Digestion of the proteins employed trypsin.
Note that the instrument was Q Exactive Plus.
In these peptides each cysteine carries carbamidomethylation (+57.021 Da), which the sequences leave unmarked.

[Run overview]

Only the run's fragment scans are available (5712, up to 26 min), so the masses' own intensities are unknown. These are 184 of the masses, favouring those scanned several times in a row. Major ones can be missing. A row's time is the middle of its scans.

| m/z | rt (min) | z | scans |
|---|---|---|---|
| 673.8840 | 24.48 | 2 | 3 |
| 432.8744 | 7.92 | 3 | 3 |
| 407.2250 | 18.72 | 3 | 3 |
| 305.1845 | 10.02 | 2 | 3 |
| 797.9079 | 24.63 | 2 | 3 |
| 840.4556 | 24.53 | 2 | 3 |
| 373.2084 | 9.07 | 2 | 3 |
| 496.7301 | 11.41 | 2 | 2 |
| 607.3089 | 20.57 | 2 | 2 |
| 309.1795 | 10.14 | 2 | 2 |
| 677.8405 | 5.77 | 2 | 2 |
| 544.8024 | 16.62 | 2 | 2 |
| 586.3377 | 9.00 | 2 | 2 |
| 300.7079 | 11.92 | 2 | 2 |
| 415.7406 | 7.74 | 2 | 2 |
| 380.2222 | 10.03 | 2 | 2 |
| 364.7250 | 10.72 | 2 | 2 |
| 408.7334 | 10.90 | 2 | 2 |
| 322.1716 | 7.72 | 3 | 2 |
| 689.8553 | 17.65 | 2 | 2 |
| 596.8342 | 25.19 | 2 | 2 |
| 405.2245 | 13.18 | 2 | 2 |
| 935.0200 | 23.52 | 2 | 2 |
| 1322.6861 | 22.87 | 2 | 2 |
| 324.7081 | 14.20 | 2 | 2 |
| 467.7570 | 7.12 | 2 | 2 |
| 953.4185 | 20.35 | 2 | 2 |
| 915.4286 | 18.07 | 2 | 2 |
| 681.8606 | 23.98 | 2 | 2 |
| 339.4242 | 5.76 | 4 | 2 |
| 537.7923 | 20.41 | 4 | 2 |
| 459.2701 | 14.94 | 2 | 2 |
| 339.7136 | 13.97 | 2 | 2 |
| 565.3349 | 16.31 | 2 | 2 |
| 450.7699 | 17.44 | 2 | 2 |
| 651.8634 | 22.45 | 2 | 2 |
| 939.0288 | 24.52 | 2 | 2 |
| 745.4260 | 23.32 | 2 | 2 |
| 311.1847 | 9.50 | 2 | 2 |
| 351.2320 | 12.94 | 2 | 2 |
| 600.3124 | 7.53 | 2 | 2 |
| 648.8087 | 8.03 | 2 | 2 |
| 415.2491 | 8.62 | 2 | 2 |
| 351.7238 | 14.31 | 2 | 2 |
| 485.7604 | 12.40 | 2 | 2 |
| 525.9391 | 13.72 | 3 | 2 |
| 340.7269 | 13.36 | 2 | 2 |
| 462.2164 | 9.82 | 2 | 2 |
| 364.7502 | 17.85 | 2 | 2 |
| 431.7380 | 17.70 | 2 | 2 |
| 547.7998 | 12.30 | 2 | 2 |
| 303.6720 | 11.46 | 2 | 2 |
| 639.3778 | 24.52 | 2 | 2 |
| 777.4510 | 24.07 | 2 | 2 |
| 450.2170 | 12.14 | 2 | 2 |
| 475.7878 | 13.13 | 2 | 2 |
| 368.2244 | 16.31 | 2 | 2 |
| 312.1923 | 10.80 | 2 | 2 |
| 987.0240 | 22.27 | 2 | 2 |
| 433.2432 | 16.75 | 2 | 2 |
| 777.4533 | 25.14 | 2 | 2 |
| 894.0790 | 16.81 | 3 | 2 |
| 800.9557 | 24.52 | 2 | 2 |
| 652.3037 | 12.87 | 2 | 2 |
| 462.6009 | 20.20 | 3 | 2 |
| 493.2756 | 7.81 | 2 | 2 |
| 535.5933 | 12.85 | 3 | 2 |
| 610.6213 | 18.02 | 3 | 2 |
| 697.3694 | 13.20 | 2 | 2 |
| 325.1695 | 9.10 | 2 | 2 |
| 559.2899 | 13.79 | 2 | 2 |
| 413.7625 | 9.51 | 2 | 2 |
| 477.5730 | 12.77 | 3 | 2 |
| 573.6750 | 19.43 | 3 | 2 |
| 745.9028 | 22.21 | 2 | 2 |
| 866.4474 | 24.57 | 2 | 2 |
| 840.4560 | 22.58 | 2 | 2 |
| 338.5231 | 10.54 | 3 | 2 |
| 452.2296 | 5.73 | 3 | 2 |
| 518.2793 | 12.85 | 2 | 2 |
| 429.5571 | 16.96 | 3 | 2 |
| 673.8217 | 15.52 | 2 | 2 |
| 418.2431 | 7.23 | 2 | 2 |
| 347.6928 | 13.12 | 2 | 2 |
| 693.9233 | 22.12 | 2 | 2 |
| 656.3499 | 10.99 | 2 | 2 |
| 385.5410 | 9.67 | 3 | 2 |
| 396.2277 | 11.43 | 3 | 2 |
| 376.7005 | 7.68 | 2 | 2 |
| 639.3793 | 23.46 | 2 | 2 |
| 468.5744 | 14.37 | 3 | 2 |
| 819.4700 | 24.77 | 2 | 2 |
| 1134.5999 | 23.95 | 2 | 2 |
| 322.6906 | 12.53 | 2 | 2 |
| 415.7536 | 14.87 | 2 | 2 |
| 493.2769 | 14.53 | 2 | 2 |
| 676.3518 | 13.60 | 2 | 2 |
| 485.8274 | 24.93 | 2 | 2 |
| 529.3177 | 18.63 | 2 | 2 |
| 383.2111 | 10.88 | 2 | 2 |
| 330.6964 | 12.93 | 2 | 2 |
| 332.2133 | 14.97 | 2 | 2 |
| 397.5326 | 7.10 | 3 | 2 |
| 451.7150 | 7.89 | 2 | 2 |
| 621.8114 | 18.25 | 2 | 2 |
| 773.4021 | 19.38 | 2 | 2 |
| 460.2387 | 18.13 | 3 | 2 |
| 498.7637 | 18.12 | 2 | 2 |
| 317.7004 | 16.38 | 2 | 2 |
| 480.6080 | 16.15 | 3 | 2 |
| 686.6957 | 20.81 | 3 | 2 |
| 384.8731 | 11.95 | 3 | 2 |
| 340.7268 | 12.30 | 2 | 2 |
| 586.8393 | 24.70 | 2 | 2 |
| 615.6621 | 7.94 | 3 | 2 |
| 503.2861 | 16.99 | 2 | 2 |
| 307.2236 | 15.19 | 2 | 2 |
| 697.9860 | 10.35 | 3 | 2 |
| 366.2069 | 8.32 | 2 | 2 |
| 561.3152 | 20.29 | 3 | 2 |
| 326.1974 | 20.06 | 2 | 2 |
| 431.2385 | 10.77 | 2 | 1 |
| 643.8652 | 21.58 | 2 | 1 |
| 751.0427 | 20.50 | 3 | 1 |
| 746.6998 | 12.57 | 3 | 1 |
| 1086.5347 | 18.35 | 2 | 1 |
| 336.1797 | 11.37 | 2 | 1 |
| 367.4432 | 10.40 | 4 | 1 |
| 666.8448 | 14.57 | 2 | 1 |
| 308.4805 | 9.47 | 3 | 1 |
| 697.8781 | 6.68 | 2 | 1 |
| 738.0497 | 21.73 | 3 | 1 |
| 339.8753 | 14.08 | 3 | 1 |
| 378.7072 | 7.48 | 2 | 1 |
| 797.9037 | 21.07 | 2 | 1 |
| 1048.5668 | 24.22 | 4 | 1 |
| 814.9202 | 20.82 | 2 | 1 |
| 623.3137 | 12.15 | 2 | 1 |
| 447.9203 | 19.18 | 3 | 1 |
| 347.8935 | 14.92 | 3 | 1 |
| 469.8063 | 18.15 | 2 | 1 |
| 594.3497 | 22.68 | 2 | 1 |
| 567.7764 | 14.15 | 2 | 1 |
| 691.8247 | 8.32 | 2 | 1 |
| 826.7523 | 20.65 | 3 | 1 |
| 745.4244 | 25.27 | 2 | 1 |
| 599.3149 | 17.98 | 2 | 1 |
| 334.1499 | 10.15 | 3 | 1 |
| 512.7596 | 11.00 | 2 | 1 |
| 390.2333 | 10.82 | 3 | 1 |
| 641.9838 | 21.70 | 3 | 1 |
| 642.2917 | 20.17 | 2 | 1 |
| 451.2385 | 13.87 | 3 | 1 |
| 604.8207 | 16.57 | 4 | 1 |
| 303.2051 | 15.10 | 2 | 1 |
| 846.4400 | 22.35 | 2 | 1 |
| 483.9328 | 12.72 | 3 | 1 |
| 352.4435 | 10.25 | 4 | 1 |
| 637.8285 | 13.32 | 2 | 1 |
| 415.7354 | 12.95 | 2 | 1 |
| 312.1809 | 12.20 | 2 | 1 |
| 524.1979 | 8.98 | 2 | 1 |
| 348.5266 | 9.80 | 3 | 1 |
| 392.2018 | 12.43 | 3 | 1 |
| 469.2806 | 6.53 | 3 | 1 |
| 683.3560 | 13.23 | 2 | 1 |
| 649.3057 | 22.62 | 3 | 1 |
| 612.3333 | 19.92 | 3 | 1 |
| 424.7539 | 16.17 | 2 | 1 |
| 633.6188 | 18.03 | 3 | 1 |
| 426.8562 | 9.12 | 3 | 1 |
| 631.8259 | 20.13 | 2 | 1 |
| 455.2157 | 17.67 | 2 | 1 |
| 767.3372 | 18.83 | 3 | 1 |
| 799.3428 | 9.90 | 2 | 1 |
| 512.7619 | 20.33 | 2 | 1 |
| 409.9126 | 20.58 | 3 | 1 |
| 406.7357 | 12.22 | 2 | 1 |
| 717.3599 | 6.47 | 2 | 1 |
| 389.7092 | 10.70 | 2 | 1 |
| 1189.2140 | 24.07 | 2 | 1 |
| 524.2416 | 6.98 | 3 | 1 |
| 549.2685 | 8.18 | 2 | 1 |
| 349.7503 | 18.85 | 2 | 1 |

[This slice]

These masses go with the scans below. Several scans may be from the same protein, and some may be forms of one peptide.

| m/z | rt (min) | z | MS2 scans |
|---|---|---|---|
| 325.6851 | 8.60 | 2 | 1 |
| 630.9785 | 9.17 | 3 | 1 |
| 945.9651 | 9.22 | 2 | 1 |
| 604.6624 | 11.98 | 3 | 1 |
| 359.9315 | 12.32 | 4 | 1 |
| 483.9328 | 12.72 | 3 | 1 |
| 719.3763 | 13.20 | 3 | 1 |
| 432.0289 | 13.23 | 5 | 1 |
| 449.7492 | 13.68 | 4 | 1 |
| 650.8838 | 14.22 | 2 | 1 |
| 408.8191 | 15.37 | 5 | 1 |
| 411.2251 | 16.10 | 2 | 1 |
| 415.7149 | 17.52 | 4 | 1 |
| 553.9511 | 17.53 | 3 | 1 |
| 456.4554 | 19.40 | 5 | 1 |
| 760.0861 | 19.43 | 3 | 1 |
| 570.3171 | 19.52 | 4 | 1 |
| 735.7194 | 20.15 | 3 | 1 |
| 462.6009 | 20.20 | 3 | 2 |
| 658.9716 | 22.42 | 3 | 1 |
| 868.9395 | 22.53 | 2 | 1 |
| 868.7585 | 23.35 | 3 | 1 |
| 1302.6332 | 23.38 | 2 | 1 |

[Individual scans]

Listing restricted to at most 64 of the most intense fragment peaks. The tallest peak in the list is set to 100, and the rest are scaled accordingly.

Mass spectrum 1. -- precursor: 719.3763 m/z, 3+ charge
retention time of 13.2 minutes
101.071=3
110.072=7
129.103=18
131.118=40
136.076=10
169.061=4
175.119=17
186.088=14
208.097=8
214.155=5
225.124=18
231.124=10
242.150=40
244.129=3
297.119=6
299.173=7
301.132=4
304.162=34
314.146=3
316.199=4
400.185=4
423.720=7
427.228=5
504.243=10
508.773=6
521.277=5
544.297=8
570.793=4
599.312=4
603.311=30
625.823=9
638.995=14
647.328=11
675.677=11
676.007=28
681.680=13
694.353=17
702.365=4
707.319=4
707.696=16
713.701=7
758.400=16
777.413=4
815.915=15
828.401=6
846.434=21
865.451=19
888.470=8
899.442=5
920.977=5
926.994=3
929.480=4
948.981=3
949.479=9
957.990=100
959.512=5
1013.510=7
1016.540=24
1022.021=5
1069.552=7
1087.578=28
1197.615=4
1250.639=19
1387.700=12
Putative IDs:
  LQGQVDKHYAGLKDVAEER [very high]
Ions assigned:
- 101.071: immonium Q
- 110.072: immonium H
- 136.076: immonium Y
- 175.119: y1
- 186.088: internal-QG
- 214.155: a2
- 225.124: b2-NH3
- 242.150: b2
- 244.129: internal-DK
- 299.173: b3
- 301.132: internal-HY
- 304.162: y2
- 314.146: internal-QGQ
- 400.185: internal-GQVD
- 423.720: y7++
- 427.228: b4
- 504.243: y4
- 508.773: y9++
- 544.297: y10++
- 570.793: b10++
- 599.312: b11++
- 603.311: y5
- 625.823: y11++
- 638.995: y17+++
- 647.328: b12-NH3++
- 681.680: y18+++
- 694.353: y12++
- 713.701: parent-NH3+++
- 758.400: y13++
- 777.413: b14++
- 815.915: y14++
- 846.434: y7
- 865.451: y15++
- 888.470: b8-H2O
- 929.480: y16++
- 948.981: y17-H2O++
- 949.479: y17-NH3++
- 957.990: y17++
- 959.512: y8
- 1013.510: y18-NH3++
- 1016.540: y9
- 1022.021: y18++
- 1069.552: b9
- 1087.578: y10
- 1197.615: b11
- 1250.639: y11
- 1387.700: y12

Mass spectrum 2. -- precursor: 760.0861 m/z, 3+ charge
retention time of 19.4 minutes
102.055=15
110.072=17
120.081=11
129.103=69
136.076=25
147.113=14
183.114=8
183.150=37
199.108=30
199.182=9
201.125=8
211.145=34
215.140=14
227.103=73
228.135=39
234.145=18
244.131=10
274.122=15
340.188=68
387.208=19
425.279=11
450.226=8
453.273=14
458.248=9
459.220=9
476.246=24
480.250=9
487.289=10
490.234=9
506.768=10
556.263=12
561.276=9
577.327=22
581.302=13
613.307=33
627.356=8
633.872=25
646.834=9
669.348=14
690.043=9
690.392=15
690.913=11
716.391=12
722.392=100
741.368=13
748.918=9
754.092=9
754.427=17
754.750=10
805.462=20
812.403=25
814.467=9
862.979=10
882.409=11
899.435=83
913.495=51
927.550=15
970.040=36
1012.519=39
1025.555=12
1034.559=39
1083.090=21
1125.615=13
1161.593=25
Putative IDs:
  LPEITDLKDKLISAQHNQSK [very high]
Ions assigned:
- 102.055: immonium E
- 110.072: immonium H
- 129.103: y1-H2O
- 147.113: y1
- 183.114: internal-IS-H2O
- 183.150: a2
- 199.108: internal-PE-CO
- 201.125: internal-IS
- 211.145: b2
- 215.140: internal-IT
- 227.103: internal-PE
- 234.145: y2
- 244.131: internal-KD
- 340.188: b3
- 425.279: a4
- 450.226: y8++
- 453.273: b4
- 459.220: y4-NH3
- 476.246: y4
- 506.768: y9++
- 556.263: internal-PEITD
- 577.327: b10++
- 613.307: y5
- 627.356: y11++
- 633.872: b11++
- 669.348: b6
- 690.043: y18+++
- 722.392: y19+++
- 741.368: y6
- 748.918: y13++
- 754.092: parent-H2O+++
- 754.427: parent-H2O+++ isotope
- 805.462: y14++
- 812.403: y7
- 862.979: y15++
- 882.409: y8-NH3
- 899.435: y8
- 913.495: y16++
- 970.040: y17++
- 1012.519: y9
- 1025.555: b9
- 1034.559: y18++
- 1083.090: y19++
- 1125.615: y10

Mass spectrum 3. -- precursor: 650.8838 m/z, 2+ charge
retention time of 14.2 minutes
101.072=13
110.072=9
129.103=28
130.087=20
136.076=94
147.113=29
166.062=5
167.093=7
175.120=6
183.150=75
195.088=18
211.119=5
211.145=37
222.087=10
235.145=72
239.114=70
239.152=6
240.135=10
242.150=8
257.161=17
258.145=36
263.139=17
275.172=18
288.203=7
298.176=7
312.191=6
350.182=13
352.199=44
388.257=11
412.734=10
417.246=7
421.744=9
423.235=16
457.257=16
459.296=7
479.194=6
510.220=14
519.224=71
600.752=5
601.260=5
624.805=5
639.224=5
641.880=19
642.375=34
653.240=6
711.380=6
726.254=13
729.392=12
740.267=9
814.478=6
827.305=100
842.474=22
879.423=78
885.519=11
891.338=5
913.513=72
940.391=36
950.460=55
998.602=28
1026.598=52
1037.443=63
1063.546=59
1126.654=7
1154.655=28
Putative IDs:
  QRLETTLALQK [very high]
Ions assigned:
- 101.072: a1
- 129.103: y1-H2O
- 130.087: y1-NH3
- 147.113: y1
- 257.161: y2-H2O
- 258.145: y2-NH3
- 275.172: y2
- 388.257: y3
- 412.734: b7-H2O++
- 421.744: b7++
- 457.257: b8++
- 459.296: y4
- 641.880: parent-H2O++
- 642.375: parent-NH3++
- 711.380: b6-H2O
- 729.392: b6
- 814.478: a7
- 842.474: b7
- 885.519: a8
- 913.513: b8
- 998.602: a9
- 1026.598: b9
- 1126.654: a10
- 1154.655: b10

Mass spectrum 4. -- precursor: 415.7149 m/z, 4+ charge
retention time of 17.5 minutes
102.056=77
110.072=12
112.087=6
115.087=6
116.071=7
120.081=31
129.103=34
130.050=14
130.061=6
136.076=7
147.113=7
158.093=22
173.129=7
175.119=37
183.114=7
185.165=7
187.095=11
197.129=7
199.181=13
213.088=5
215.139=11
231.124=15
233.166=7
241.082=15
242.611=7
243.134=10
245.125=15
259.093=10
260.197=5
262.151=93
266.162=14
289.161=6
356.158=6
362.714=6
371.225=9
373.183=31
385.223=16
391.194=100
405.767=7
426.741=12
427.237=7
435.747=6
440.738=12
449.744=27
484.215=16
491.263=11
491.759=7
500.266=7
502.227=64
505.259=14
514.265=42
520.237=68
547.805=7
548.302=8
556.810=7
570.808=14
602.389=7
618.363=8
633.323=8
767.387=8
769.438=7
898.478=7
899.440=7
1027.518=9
Putative IDs:
  KHKDFLEELEESR [very high]
Ions assigned:
- 102.056: immonium E
- 110.072: immonium H
- 112.087: immonium R-NH3
- 120.081: immonium F
- 158.093: y1-NH3
- 175.119: y1
- 187.095: y3-H2O++
- 215.139: internal-LE-CO
- 241.082: internal-EE-H2O
- 243.134: internal-LE
- 245.125: y2-NH3
- 259.093: internal-EE
- 262.151: y2
- 266.162: b2
- 373.183: y3-H2O
- 385.223: b6++
- 391.194: y3
- 440.738: b7-H2O++
- 449.744: b7++
- 502.227: y4-H2O
- 505.259: b8-H2O++
- 514.265: b8++
- 520.237: y4
- 570.808: b9++
- 633.323: y5
- 769.438: b6
- 898.478: b7
- 1027.518: b8

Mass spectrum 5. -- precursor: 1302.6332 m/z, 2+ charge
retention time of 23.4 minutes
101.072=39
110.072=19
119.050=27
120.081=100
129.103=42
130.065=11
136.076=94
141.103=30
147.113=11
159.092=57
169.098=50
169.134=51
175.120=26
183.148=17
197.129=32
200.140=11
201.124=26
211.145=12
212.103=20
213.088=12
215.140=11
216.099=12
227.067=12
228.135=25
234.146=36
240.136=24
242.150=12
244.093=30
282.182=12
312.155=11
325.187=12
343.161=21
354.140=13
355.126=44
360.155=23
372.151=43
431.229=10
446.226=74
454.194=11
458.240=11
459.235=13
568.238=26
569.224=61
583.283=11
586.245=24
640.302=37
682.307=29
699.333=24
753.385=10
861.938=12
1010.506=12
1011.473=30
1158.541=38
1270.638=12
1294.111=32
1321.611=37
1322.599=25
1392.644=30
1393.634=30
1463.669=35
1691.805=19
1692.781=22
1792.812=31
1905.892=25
Putative IDs:
  QDQVDILTDLAAYFEEIGHPDSK [very high]
Ions assigned:
- 101.072: a1
- 110.072: immonium H
- 120.081: immonium F
- 129.103: y1-H2O
- 136.076: immonium Y
- 147.113: y1
- 197.129: internal-LT-H2O
- 200.140: internal-QV-CO
- 213.088: internal-PD
- 215.140: internal-LT
- 216.099: a2
- 227.067: b2-NH3
- 228.135: internal-QV
- 234.146: y2
- 244.093: b2
- 343.161: internal-DQV
- 354.140: b3-H2O
- 355.126: b3-NH3
- 372.151: b3
- 446.226: y4
- 454.194: b4-NH3
- 568.238: b5-H2O
- 569.224: b5-NH3
- 583.283: y5
- 586.245: b5
- 640.302: y6
- 682.307: b6-NH3
- 699.333: b6
- 753.385: y7
- 1011.473: y9
- 1158.541: y10
- 1294.111: parent-NH3++
- 1321.611: y11
- 1392.644: y12
- 1463.669: y13
- 1691.805: y15
- 1792.812: y16
- 1905.892: y17

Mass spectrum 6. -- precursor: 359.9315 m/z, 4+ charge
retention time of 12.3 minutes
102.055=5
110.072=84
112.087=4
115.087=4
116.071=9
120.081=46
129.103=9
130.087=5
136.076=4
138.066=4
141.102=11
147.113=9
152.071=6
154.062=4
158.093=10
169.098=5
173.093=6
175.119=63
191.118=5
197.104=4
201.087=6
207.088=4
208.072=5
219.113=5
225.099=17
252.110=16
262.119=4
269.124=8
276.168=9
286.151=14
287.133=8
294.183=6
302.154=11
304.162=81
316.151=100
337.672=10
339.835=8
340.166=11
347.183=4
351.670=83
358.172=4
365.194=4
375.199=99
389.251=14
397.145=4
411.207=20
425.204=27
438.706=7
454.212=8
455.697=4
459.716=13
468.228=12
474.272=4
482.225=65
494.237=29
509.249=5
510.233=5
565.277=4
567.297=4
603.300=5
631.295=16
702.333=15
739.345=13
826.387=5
Putative IDs:
  HNLEHAFNVAER [very high]
Ions assigned:
- 102.055: immonium E
- 110.072: immonium H
- 112.087: immonium R-NH3
- 120.081: immonium F
- 158.093: y1-NH3
- 173.093: internal-AE-CO
- 175.119: y1
- 191.118: internal-AF-CO
- 201.087: internal-AE
- 219.113: internal-AF
- 252.110: b2
- 262.119: internal-FN
- 286.151: y2-H2O
- 287.133: y2-NH3
- 304.162: y2
- 316.151: b5++
- 347.183: b3-H2O
- 351.670: b6++
- 365.194: b3
- 375.199: y3
- 425.204: b7++
- 474.272: y4
- 482.225: b8++
- 494.237: b4
- 603.300: a5
- 631.295: b5
- 702.333: b6
Likely co-fragmented peptide: LSHGDICFK/3 at m/z 359.51, with y1 147.113, y2 294.183, y3 454.212, b5 510.233, y4 567.297, y6 739.345

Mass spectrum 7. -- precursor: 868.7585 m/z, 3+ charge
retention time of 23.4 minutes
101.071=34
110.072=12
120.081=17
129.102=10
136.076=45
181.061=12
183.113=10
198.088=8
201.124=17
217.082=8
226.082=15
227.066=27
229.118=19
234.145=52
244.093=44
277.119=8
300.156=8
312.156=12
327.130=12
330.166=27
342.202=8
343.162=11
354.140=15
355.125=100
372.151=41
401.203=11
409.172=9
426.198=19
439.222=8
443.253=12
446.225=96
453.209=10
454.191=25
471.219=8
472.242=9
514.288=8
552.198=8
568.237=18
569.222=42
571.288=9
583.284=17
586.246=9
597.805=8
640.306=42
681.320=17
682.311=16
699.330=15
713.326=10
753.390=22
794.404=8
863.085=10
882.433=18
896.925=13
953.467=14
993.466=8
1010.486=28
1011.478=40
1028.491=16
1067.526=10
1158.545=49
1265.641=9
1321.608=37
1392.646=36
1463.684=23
The same neutral mass as scan 5, at another charge and at about the same time. The peaks in common include scan 5's y5, y6, y7, y9, y10, y11, y12 and y13.
Putative IDs:
  QDQVDILTDLAAYFEEIGHPDSK [very high]
Ions assigned:
- 101.071: a1
- 110.072: immonium H
- 120.081: immonium F
- 129.102: y1-H2O
- 136.076: immonium Y
- 201.124: internal-DI-CO
- 217.082: internal-TD
- 226.082: b2-H2O
- 227.066: b2-NH3
- 229.118: internal-DI
- 234.145: y2
- 244.093: b2
- 277.119: internal-FE
- 300.156: internal-DLA
- 312.156: internal-LTD-H2O
- 330.166: internal-LTD
- 342.202: internal-DIL
- 343.162: internal-DQV
- 354.140: b3-H2O
- 355.125: b3-NH3
- 372.151: b3
- 401.203: internal-TDLA
- 443.253: internal-DILT
- 446.225: y4
- 453.209: b4-H2O
- 454.191: b4-NH3
- 471.219: b4
- 568.237: b5-H2O
- 569.222: b5-NH3
- 583.284: y5
- 586.246: b5
- 640.306: y6
- 681.320: b6-H2O
- 682.311: b6-NH3
- 699.330: b6
- 753.390: y7
- 794.404: b7-H2O
- 863.085: parent-NH3+++
- 882.433: y8
- 896.925: y16++
- 953.467: y17++
- 993.466: y9-H2O
- 1010.486: b9-H2O
- 1011.478: y9
- 1028.491: b9
- 1067.526: y19++
- 1158.545: y10
- 1265.641: b12-H2O
- 1321.608: y11
- 1392.646: y12
- 1463.684: y13

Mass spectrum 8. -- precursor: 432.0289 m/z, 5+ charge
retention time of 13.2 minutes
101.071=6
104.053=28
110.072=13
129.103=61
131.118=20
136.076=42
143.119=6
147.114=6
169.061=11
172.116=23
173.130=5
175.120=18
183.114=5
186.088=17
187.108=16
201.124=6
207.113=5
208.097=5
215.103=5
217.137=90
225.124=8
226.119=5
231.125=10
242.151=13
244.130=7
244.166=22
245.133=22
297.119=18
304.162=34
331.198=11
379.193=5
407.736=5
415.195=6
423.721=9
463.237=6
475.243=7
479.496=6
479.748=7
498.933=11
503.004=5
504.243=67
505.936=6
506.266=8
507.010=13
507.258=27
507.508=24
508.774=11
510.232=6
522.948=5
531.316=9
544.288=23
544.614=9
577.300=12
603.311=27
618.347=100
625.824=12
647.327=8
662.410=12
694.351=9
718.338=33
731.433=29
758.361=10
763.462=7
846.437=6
The same neutral mass as scan 1, at another charge and at about the same time. Recurring here: scan 1's y4, y5, y7, y7++, y9++, y10++, y11++ and y12++.
Putative IDs:
  LQGQVDKHYAGLKDVAEER [very high]
Ions assigned:
- 101.071: immonium Q
- 110.072: immonium H
- 136.076: immonium Y
- 175.120: y1
- 225.124: b2-NH3
- 242.151: b2
- 304.162: y2
- 415.195: y3-H2O
- 423.721: y7++
- 463.237: y12+++
- 504.243: y4
- 505.936: y13+++
- 506.266: y13+++ isotope
- 508.774: y9++
- 544.288: y10++
- 577.300: y15+++
- 603.311: y5
- 625.824: y11++
- 694.351: y12++
- 718.338: y6
- 846.437: y7
Likely co-fragmented peptide: MLSSISPK/2 at m/z 431.74, with y1 147.114, y2 244.166, b2 245.133, y3 331.198, y5 531.316, y6 618.347, y7 731.433

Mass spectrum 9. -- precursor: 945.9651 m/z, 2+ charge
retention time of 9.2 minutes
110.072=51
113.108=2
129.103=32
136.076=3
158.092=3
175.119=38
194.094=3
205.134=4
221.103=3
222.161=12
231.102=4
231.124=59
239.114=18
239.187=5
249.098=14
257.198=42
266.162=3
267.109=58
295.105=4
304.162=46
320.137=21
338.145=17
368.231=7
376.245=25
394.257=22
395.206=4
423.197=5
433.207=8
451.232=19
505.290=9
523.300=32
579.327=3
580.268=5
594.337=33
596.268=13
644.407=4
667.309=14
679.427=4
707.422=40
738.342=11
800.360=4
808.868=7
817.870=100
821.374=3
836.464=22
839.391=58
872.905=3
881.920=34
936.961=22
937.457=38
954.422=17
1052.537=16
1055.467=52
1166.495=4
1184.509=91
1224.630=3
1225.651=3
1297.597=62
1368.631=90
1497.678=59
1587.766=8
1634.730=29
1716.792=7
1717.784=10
Putative IDs:
  KKHEAIETDTAAYEER [very high]
Ions assigned:
- 110.072: immonium H
- 136.076: immonium Y
- 158.092: y1-NH3
- 175.119: y1
- 239.114: internal-HE-CO
- 239.187: b2-H2O
- 249.098: internal-HE-H2O
- 257.198: b2
- 266.162: internal-KH
- 267.109: internal-HE
- 304.162: y2
- 320.137: internal-HEA-H2O
- 338.145: internal-HEA
- 376.245: b3-H2O
- 394.257: b3
- 395.206: internal-KHE
- 433.207: y3
- 451.232: internal-HEAI
- 505.290: b4-H2O
- 523.300: b4
- 594.337: b5
- 596.268: y4
- 667.309: y5
- 679.427: a6
- 707.422: b6
- 738.342: y6
- 808.868: y14-H2O++
- 817.870: y14++
- 821.374: y7-H2O
- 836.464: b7
- 839.391: y7
- 872.905: y15-H2O++
- 881.920: y15++
- 936.961: parent-H2O++
- 937.457: parent-NH3++
- 954.422: y8
- 1052.537: b9
- 1055.467: y9
- 1166.495: y10-H2O
- 1184.509: y10
- 1224.630: b11
- 1297.597: y11
- 1368.631: y12
- 1497.678: y13
- 1587.766: b14
- 1634.730: y14

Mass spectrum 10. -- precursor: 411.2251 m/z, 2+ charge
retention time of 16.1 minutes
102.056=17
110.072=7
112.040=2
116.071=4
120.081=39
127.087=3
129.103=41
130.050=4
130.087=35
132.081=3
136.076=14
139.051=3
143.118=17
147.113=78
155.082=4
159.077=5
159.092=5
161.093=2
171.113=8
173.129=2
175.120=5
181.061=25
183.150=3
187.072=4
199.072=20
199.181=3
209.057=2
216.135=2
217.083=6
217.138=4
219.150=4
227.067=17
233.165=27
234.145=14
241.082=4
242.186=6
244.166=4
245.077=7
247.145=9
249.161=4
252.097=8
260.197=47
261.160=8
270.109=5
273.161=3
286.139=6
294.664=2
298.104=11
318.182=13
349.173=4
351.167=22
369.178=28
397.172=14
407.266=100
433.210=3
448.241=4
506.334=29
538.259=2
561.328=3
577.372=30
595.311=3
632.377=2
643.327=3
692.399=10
Putative IDs:
  EDAVFLK [very high]
Ions assigned:
- 102.056: a1
- 120.081: immonium F
- 129.103: y1-H2O
- 130.087: y1-NH3
- 143.118: internal-AV-CO
- 147.113: y1
- 159.077: internal-DA-CO
- 171.113: internal-AV
- 187.072: internal-DA
- 217.083: a2
- 219.150: internal-VF-CO
- 227.067: b2-H2O
- 233.165: internal-FL-CO
- 242.186: y2-H2O
- 245.077: b2
- 247.145: internal-VF
- 260.197: y2
- 261.160: internal-FL
- 286.139: internal-DAV
- 298.104: b3-H2O
- 318.182: internal-AVF
- 397.172: b4-H2O
- 407.266: y3
- 433.210: internal-DAVF
- 506.334: y4
- 577.372: y5
- 692.399: y6

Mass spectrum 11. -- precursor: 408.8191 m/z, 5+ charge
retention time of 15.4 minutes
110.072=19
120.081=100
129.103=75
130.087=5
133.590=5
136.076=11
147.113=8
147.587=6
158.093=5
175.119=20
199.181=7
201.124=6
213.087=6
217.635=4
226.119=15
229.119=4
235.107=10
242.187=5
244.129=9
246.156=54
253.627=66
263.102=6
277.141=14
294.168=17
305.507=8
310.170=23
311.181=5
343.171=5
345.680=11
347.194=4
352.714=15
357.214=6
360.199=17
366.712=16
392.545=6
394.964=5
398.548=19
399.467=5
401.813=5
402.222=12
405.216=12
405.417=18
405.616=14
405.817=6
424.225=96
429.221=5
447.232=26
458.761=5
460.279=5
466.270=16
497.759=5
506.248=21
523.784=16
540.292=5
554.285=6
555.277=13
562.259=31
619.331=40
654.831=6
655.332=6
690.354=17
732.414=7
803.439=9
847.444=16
Putative IDs:
  HRPDLIDFDKLKDSNAR [very high]
Ions assigned:
- 110.072: immonium H
- 120.081: immonium F
- 147.587: b2++
- 158.093: y1-NH3
- 175.119: y1
- 201.124: internal-DL-CO
- 213.087: internal-PD
- 229.119: internal-DL
- 235.107: internal-DF-CO
- 242.187: internal-KL
- 244.129: internal-DK
- 246.156: y2
- 253.627: b4++
- 263.102: internal-DF
- 277.141: b2-NH3
- 294.168: b2
- 310.170: b5++
- 311.181: y8+++
- 343.171: y3-NH3
- 345.680: y6++
- 357.214: internal-DKL
- 360.199: y3
- 366.712: b6++
- 398.548: y10+++
- 402.222: y7++
- 405.216: parent-H2O^5
- 405.417: parent-NH3^5
- 405.616: parent-NH3^5 isotope
- 405.817: parent-NH3^5 2nd isotope
- 424.225: b7++
- 429.221: y4-H2O
- 447.232: y4
- 466.270: y8++
- 497.759: b8++
- 506.248: b4
- 523.784: y9++
- 554.285: internal-PDLID
- 555.277: b9++
- 562.259: y5
- 619.331: b5
- 654.831: y11++
- 655.332: y11++ isotope
- 690.354: y6
- 732.414: b6
- 803.439: y7
- 847.444: b7

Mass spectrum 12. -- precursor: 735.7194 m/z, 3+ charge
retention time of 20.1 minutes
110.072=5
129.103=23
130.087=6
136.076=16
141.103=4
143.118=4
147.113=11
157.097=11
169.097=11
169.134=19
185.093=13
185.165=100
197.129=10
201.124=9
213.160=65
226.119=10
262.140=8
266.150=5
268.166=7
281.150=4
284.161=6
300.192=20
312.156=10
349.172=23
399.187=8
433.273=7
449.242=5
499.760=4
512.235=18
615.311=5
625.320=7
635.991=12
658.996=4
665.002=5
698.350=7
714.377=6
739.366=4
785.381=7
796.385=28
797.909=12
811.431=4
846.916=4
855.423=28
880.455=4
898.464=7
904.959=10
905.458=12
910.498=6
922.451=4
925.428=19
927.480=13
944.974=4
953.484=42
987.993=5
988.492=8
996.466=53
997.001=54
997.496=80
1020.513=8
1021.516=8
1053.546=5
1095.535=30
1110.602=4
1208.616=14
Putative IDs:
  VLSPVDSGNKLVAEGNLYSDK [very high]
Ions assigned:
- 129.103: y1-H2O
- 130.087: y1-NH3
- 136.076: immonium Y
- 147.113: y1
- 157.097: internal-SP-CO
- 169.134: internal-PV-CO
- 185.093: internal-SP
- 185.165: a2
- 197.129: internal-PV
- 201.124: internal-LS
- 213.160: b2
- 262.140: y2
- 266.150: internal-SPV-H2O
- 284.161: internal-SPV
- 300.192: b3
- 312.156: internal-PVD
- 349.172: y3
- 399.187: internal-SPVD
- 512.235: y4
- 625.320: y5
- 635.991: y18+++
- 665.002: y19+++
- 739.366: y6
- 796.385: y7
- 797.909: y15++
- 846.916: y16-NH3++
- 855.423: y16++
- 904.959: y17++
- 905.458: y17++ isotope
- 925.428: y8
- 944.974: y18-NH3++
- 953.484: y18++
- 987.993: y19-H2O++
- 988.492: y19-NH3++
- 996.466: y9
- 997.001: y19++
- 997.496: y19++ isotope
- 1021.516: b20-NH3++
- 1053.546: y20++
- 1095.535: y10
- 1208.616: y11

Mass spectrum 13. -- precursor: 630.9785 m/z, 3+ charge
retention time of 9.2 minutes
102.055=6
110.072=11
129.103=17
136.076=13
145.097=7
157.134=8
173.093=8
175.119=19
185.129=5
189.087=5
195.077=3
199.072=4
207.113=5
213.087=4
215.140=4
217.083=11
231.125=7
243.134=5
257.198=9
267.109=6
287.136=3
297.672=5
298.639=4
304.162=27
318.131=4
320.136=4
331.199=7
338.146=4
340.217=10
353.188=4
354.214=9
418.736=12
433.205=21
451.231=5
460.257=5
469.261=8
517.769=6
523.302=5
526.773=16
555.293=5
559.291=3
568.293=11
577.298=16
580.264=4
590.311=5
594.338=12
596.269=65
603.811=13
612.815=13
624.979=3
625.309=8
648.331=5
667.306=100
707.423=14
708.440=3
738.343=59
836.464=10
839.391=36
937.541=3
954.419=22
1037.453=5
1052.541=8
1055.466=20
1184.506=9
Same neutral mass as scan 9, at another charge and at about the same time. Recurring here: that scan's y3, y4, y5, y6, y7, y8, y9 and y10.
Putative IDs:
  KKHEAIETDTAAYEER [very high]
Ions assigned:
- 102.055: immonium E
- 110.072: immonium H
- 129.103: b2++
- 136.076: immonium Y
- 145.097: internal-TA-CO
- 157.134: internal-AI-CO
- 173.093: internal-TA
- 175.119: y1
- 185.129: internal-AI
- 189.087: internal-TD-CO
- 199.072: internal-TD-H2O
- 215.140: internal-IE-CO
- 217.083: internal-TD
- 243.134: internal-IE
- 257.198: b2
- 267.109: internal-HE
- 287.136: y2-NH3
- 297.672: b5++
- 298.639: y4++
- 304.162: y2
- 318.131: internal-TDT
- 320.136: internal-HEA-H2O
- 338.146: internal-HEA
- 354.214: b6++
- 418.736: b7++
- 433.205: y3
- 451.231: internal-HEAI
- 460.257: b8-H2O++
- 469.261: b8++
- 517.769: b9-H2O++
- 523.302: b4
- 526.773: b9++
- 568.293: b10-H2O++
- 577.298: b10++
- 594.338: b5
- 596.269: y4
- 603.811: b11-H2O++
- 612.815: b11++
- 624.979: parent-H2O+++
- 625.309: parent-NH3+++
- 648.331: b12++
- 667.306: y5
- 707.423: b6
- 738.343: y6
- 836.464: b7
- 839.391: y7
- 954.419: y8
- 1037.453: y9-H2O
- 1052.541: b9
- 1055.466: y9
- 1184.506: y10

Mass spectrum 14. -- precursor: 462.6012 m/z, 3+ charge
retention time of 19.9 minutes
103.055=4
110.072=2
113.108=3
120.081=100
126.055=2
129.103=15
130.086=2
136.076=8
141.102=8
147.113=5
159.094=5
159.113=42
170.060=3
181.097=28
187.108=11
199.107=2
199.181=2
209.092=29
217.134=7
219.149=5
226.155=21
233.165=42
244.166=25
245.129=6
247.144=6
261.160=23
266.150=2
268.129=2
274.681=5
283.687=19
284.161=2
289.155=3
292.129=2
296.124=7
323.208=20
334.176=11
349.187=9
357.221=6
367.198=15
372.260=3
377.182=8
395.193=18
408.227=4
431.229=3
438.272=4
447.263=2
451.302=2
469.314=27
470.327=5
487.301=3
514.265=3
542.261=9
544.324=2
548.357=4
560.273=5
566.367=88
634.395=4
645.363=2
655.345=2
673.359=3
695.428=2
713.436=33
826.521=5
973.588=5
Putative IDs:
  TVSGGRPPLGFLGK [very low]
Ions assigned:
- 120.081: immonium F
- 129.103: y1-H2O
- 130.086: y1-NH3
- 147.113: y1
- 159.113: y3++
- 187.108: y2-NH3
- 261.160: y5++
- 447.263: y4-NH3
- 634.395: y6
- 655.345: b7

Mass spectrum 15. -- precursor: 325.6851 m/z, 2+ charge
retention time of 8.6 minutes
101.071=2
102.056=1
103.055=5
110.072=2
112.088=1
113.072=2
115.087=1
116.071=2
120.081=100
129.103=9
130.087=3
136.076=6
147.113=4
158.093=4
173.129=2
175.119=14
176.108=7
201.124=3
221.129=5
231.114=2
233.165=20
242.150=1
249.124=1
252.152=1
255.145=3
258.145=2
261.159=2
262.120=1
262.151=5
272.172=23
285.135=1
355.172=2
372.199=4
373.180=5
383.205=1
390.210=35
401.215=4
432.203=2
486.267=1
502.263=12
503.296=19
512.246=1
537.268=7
Putative IDs:
  IPGGGHL [low]
Ions assigned:
- 110.072: immonium H
- 383.205: y4
- 537.268: y6

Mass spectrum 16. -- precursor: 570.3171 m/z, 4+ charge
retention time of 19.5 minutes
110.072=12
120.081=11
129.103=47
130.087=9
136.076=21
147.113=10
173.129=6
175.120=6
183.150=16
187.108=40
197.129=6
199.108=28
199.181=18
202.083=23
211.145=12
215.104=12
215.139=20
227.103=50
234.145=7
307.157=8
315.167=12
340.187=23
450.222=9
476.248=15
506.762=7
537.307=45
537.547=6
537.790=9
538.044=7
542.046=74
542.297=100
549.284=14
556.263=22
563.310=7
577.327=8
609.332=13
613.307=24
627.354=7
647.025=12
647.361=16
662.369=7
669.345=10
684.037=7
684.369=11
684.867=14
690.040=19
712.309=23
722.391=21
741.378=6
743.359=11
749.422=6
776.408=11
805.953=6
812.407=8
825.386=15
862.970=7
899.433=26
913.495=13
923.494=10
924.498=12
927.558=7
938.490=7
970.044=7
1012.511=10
The same neutral mass as scan 2, at another charge and at about the same time. Recurring here: scan 2's y9, y9++, y11++, y15++, y16++, y17++, y18+++ and y19+++.
Putative IDs:
  LPEITDLKDKLISAQHNQSK [very high]
Ions assigned:
- 110.072: immonium H
- 129.103: y1-H2O
- 130.087: y1-NH3
- 147.113: y1
- 183.150: a2
- 211.145: b2
- 234.145: y2
- 307.157: y5++
- 340.187: b3
- 450.222: y8++
- 476.248: y4
- 506.762: y9++
- 537.307: y14+++
- 542.046: y19++++
- 542.297: y19++++ isotope
- 556.263: internal-PEITD
- 563.310: y10++
- 577.327: b10++
- 609.332: y16+++
- 613.307: y5
- 627.354: y11++
- 647.025: y17+++
- 647.361: y17+++ isotope
- 669.345: b6
- 684.867: y12++
- 690.040: y18+++
- 722.391: y19+++
- 812.407: y7
- 862.970: y15++
- 899.433: y8
- 913.495: y16++
- 970.044: y17++
- 1012.511: y9

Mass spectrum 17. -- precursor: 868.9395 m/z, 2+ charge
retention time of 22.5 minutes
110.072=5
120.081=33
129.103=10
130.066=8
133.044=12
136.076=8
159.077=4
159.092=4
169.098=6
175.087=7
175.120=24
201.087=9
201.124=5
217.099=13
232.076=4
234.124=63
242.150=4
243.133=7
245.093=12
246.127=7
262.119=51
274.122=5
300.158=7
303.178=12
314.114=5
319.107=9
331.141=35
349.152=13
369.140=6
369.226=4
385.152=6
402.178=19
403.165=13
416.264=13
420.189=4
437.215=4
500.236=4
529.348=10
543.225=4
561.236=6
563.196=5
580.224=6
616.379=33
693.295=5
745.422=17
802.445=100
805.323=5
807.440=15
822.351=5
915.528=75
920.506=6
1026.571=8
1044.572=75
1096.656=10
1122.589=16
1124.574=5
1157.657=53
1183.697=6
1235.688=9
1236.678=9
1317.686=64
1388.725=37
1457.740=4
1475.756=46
Putative IDs:
  NFSACLELGESLLQR [very high]
Ions assigned:
- 120.081: immonium F
- 133.044: immonium C(cam)
- 159.077: internal-SA
- 175.120: y1
- 201.124: internal-SL
- 232.076: internal-AC
- 234.124: a2
- 242.150: internal-LQ
- 243.133: internal-LE
- 245.093: b2-NH3
- 246.127: internal-CL-CO
- 262.119: b2
- 274.122: internal-CL
- 300.158: internal-ELG
- 303.178: y2
- 319.107: internal-SAC
- 331.141: b3-H2O
- 349.152: b3
- 402.178: b4-H2O
- 403.165: b4-NH3
- 416.264: y3
- 420.189: b4
- 529.348: y4
- 563.196: b5-NH3
- 580.224: b5
- 616.379: y5
- 745.422: y6
- 802.445: y7
- 805.323: b7-NH3
- 822.351: b7
- 915.528: y8
- 1044.572: y9
- 1157.657: y10
- 1317.686: y11
- 1388.725: y12
- 1457.740: y13-H2O
- 1475.756: y13

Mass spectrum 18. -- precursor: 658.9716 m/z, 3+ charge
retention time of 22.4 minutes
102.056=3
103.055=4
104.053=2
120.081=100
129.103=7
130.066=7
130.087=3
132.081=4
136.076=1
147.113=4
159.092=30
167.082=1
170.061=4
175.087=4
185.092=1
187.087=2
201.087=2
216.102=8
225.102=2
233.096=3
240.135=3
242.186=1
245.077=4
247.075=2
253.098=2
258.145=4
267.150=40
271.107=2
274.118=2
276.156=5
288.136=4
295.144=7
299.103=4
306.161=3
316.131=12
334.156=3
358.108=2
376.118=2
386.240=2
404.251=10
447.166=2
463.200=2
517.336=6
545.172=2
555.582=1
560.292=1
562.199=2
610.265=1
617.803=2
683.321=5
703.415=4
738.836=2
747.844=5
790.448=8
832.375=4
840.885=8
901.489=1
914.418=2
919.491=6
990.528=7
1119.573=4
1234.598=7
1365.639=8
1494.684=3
Putative IDs:
  FFWEMDEAESWIKEK [very high]
Ions assigned:
- 102.056: immonium E
- 104.053: immonium M
- 120.081: immonium F
- 129.103: y1-H2O
- 130.087: y1-NH3
- 147.113: y1
- 159.092: immonium W
- 201.087: internal-EA
- 242.186: internal-IK
- 245.077: internal-DE
- 247.075: internal-MD
- 258.145: y2-H2O
- 267.150: a2
- 274.118: internal-SW
- 276.156: y2
- 288.136: internal-WE-CO
- 295.144: b2
- 306.161: internal-FW-CO
- 316.131: internal-WE
- 334.156: internal-FW
- 358.108: internal-EMD-H2O
- 376.118: internal-EMD
- 386.240: y3-H2O
- 404.251: y3
- 463.200: internal-FWE
- 517.336: y4
- 560.292: y9++
- 562.199: internal-WEMD
- 610.265: b4
- 617.803: y10++
- 683.321: y11++
- 703.415: y5
- 738.836: y12-H2O++
- 747.844: y12++
- 790.448: y6
- 832.375: y13-NH3++
- 840.885: y13++
- 901.489: y7-H2O
- 914.418: y14++
- 919.491: y7
- 990.528: y8
- 1119.573: y9
- 1234.598: y10
- 1365.639: y11
- 1494.684: y12

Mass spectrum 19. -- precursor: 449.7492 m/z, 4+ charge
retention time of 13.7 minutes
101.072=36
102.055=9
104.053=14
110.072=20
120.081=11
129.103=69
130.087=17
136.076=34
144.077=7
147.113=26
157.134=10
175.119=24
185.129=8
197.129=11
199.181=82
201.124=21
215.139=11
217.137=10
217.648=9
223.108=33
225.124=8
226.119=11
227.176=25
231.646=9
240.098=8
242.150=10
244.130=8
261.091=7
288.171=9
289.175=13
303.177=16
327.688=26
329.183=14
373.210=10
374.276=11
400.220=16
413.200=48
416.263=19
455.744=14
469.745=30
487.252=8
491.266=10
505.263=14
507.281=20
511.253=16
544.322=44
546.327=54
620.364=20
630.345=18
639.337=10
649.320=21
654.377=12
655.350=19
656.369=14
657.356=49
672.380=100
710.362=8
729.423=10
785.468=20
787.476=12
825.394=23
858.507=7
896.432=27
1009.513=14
Putative IDs:
  HKLMEADIAIQGDKVK [very high]
Ions assigned:
- 101.072: immonium Q
- 102.055: immonium E
- 104.053: immonium M
- 110.072: immonium H
- 129.103: y1-H2O
- 130.087: y1-NH3
- 147.113: y1
- 329.183: y6-NH3++
- 374.276: y3
- 400.220: internal-GDKV
- 413.200: b7++
- 469.745: b8++
- 505.263: b9++
- 546.327: y5
- 639.337: b5
- 656.369: y6-H2O
- 657.356: y6-NH3
- 710.362: b6
- 787.476: y7
- 825.394: b7
- 858.507: y8
- 1009.513: b9

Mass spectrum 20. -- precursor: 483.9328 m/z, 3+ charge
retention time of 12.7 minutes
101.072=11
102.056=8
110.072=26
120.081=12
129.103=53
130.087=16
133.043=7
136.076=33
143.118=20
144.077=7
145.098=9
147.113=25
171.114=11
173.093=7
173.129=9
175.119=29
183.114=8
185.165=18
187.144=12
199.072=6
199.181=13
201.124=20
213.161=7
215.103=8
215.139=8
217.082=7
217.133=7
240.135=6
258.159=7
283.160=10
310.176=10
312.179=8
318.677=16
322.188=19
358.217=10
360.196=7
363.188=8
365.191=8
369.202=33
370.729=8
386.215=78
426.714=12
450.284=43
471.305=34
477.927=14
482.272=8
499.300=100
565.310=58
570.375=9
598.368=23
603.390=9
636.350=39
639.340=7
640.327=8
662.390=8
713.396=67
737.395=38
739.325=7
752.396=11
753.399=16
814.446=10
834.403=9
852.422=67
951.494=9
Putative IDs:
  RTQLVDTADKFR [very high]
Ions assigned:
- 101.072: immonium Q
- 120.081: immonium F
- 145.098: internal-TA-CO
- 173.093: internal-TA
- 175.119: y1
- 185.165: internal-LV-CO
- 199.072: internal-DT-H2O
- 213.161: internal-LV
- 215.103: internal-VD
- 217.082: internal-DT
- 217.133: y3-NH3++
- 258.159: b2
- 283.160: y4++
- 318.677: y5++
- 322.188: y2
- 358.217: a3
- 360.196: y6-H2O++
- 369.202: y6++
- 386.215: b3
- 426.714: y7++
- 450.284: y3
- 471.305: a4
- 477.927: parent-H2O+++
- 482.272: b4-NH3
- 499.300: b4
- 565.310: y4
- 570.375: a5
- 598.368: b5
- 636.350: y5
- 713.396: b6
- 737.395: y6
- 814.446: b7
- 852.422: y7
- 951.494: y8

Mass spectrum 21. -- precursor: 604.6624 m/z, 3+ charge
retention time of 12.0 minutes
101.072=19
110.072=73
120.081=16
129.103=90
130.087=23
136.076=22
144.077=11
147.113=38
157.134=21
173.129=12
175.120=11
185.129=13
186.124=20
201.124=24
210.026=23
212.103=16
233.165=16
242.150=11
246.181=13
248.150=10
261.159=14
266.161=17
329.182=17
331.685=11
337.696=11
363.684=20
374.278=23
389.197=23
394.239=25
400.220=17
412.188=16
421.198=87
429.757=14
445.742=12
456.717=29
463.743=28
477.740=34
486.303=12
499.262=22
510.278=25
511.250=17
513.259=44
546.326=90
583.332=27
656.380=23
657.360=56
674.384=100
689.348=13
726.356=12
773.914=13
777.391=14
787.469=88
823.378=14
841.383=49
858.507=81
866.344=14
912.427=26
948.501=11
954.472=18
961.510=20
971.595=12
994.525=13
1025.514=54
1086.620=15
Against scan 19, this peptide measures about 16.00 Da heavier. The peaks in common include that scan's y1, y3, y5, y7 and y8. Moved by the same mass, divided by the ion's charge: that scan's b6 to 726.356, b7 to 841.383, b7++ to 421.198, b8++ to 477.740, b9 to 1025.514.
Putative IDs:
  HKLM(ox)EADIAIQGDKVK [very high]
Ions assigned:
- 101.072: immonium Q
- 110.072: immonium H
- 129.103: y1-H2O
- 130.087: y1-NH3
- 147.113: y1
- 157.134: internal-IA-CO
- 185.129: internal-IA
- 242.150: internal-IQ
- 246.181: y2
- 248.150: b2-H2O
- 266.161: b2
- 329.182: y6-NH3++
- 337.696: y6++
- 363.684: b6++
- 374.278: y3
- 394.239: y7++
- 400.220: internal-GDKV
- 412.188: b7-H2O++
- 421.198: b7++
- 429.757: y8++
- 477.740: b8++
- 486.303: y9++
- 513.259: b9++
- 546.326: y5
- 583.332: parent-CH4SO+++
- 656.380: y6-H2O
- 657.360: y6-NH3
- 674.384: y6
- 726.356: b6
- 773.914: y14++
- 777.391: b7-CH4SO
- 787.469: y7
- 823.378: b7-H2O
- 841.383: b7
- 858.507: y8
- 954.472: b8
- 961.510: b9-CH4SO
- 971.595: y9
- 1025.514: b9
- 1086.620: y10

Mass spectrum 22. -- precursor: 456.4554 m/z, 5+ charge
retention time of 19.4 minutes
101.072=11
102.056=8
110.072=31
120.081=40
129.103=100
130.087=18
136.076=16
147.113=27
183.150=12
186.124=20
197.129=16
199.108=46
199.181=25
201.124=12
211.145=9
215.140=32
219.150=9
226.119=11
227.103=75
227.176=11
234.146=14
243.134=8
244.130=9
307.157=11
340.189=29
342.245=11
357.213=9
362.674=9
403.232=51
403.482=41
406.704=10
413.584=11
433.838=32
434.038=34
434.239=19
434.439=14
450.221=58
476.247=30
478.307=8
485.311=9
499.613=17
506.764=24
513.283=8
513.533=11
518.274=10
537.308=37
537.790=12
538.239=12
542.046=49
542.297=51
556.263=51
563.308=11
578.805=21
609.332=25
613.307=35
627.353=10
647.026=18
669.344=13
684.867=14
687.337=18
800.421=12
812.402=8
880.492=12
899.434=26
The same neutral mass as scan 16, in a different charge state and at about the same time. The peaks in common include that scan's y8++, y9++, y10++, y11++, y12++, y14+++, y16+++ and y17+++.
Putative IDs:
  LPEITDLKDKLISAQHNQSK [very high]
Ions assigned:
- 101.072: immonium Q
- 102.056: immonium E
- 110.072: immonium H
- 129.103: y1-H2O
- 130.087: y1-NH3
- 147.113: y1
- 183.150: a2
- 211.145: b2
- 234.146: y2
- 307.157: y5++
- 340.189: b3
- 357.213: internal-DLK
- 362.674: y6-NH3++
- 406.704: y7++
- 433.838: y19^5
- 434.038: y19^5 isotope
- 434.239: y19^5 2nd isotope
- 434.439: y19^5 3rd isotope
- 450.221: y8++
- 476.247: y4
- 485.311: internal-LKDK
- 499.613: y13+++
- 506.764: y9++
- 513.283: b9++
- 537.308: y14+++
- 556.263: internal-PEITD
- 563.308: y10++
- 609.332: y16+++
- 613.307: y5
- 627.353: y11++
- 647.026: y17+++
- 669.344: b6
- 684.867: y12++
- 812.402: y7
- 899.434: y8

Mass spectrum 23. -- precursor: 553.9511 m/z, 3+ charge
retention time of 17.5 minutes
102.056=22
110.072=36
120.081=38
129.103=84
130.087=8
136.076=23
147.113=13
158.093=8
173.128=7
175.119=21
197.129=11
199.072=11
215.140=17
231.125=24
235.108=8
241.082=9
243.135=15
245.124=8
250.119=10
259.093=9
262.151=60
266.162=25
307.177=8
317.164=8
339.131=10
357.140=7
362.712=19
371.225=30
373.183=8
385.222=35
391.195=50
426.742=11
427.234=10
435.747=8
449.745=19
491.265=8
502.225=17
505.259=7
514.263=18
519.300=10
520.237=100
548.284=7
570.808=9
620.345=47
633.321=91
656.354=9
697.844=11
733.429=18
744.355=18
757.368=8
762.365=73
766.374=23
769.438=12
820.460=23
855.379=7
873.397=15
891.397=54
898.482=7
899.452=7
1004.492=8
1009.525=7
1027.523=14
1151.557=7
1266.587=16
The same neutral mass as scan 4, in a different charge state and at about the same time. Shared peaks include that scan's b8, b8++, b9++, y1, y2, y3, y4 and y5.
Putative IDs:
  KHKDFLEELEESR [very high]
Ions assigned:
- 102.056: immonium E
- 110.072: immonium H
- 120.081: immonium F
- 158.093: y1-NH3
- 175.119: y1
- 215.140: internal-LE-CO
- 241.082: internal-EE-H2O
- 243.135: internal-LE
- 245.124: y2-NH3
- 259.093: internal-EE
- 262.151: y2
- 266.162: b2
- 317.164: y5++
- 373.183: y3-H2O
- 385.222: b6++
- 391.195: y3
- 449.745: b7++
- 502.225: y4-H2O
- 505.259: b8-H2O++
- 514.263: b8++
- 520.237: y4
- 570.808: b9++
- 633.321: y5
- 656.354: b5
- 697.844: y11++
- 744.355: y6-H2O
- 757.368: y12-H2O++
- 762.365: y6
- 766.374: y12++
- 769.438: b6
- 873.397: y7-H2O
- 898.482: b7
- 1004.492: y8
- 1027.523: b8
- 1151.557: y9
- 1266.587: y10

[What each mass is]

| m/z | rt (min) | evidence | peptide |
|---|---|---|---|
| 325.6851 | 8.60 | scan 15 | IPGGGHL (only a guess) |
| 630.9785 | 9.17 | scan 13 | KKHEAIETDTAAYEER |
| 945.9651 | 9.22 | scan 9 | KKHEAIETDTAAYEER |
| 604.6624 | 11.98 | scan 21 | HKLM(ox)EADIAIQGDKVK |
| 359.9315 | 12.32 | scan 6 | HNLEHAFNVAER |
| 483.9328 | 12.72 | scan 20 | RTQLVDTADKFR |
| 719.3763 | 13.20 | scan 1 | LQGQVDKHYAGLKDVAEER |
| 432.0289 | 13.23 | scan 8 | LQGQVDKHYAGLKDVAEER |
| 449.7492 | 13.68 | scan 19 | HKLMEADIAIQGDKVK |
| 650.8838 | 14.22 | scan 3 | QRLETTLALQK |
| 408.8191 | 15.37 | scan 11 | HRPDLIDFDKLKDSNAR |
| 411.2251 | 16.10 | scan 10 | EDAVFLK |
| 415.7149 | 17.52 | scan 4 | KHKDFLEELEESR |
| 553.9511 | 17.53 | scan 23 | KHKDFLEELEESR |
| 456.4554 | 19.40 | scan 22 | LPEITDLKDKLISAQHNQSK |
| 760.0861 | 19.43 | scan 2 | LPEITDLKDKLISAQHNQSK |
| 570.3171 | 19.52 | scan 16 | LPEITDLKDKLISAQHNQSK |
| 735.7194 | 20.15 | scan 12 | VLSPVDSGNKLVAEGNLYSDK |
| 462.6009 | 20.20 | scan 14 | TVSGGRPPLGFLGK (only a guess) |
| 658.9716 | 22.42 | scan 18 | FFWEMDEAESWIKEK |
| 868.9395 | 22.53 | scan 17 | NFSACLELGESLLQR |
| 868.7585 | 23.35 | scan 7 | QDQVDILTDLAAYFEEIGHPDSK |
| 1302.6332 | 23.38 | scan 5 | QDQVDILTDLAAYFEEIGHPDSK |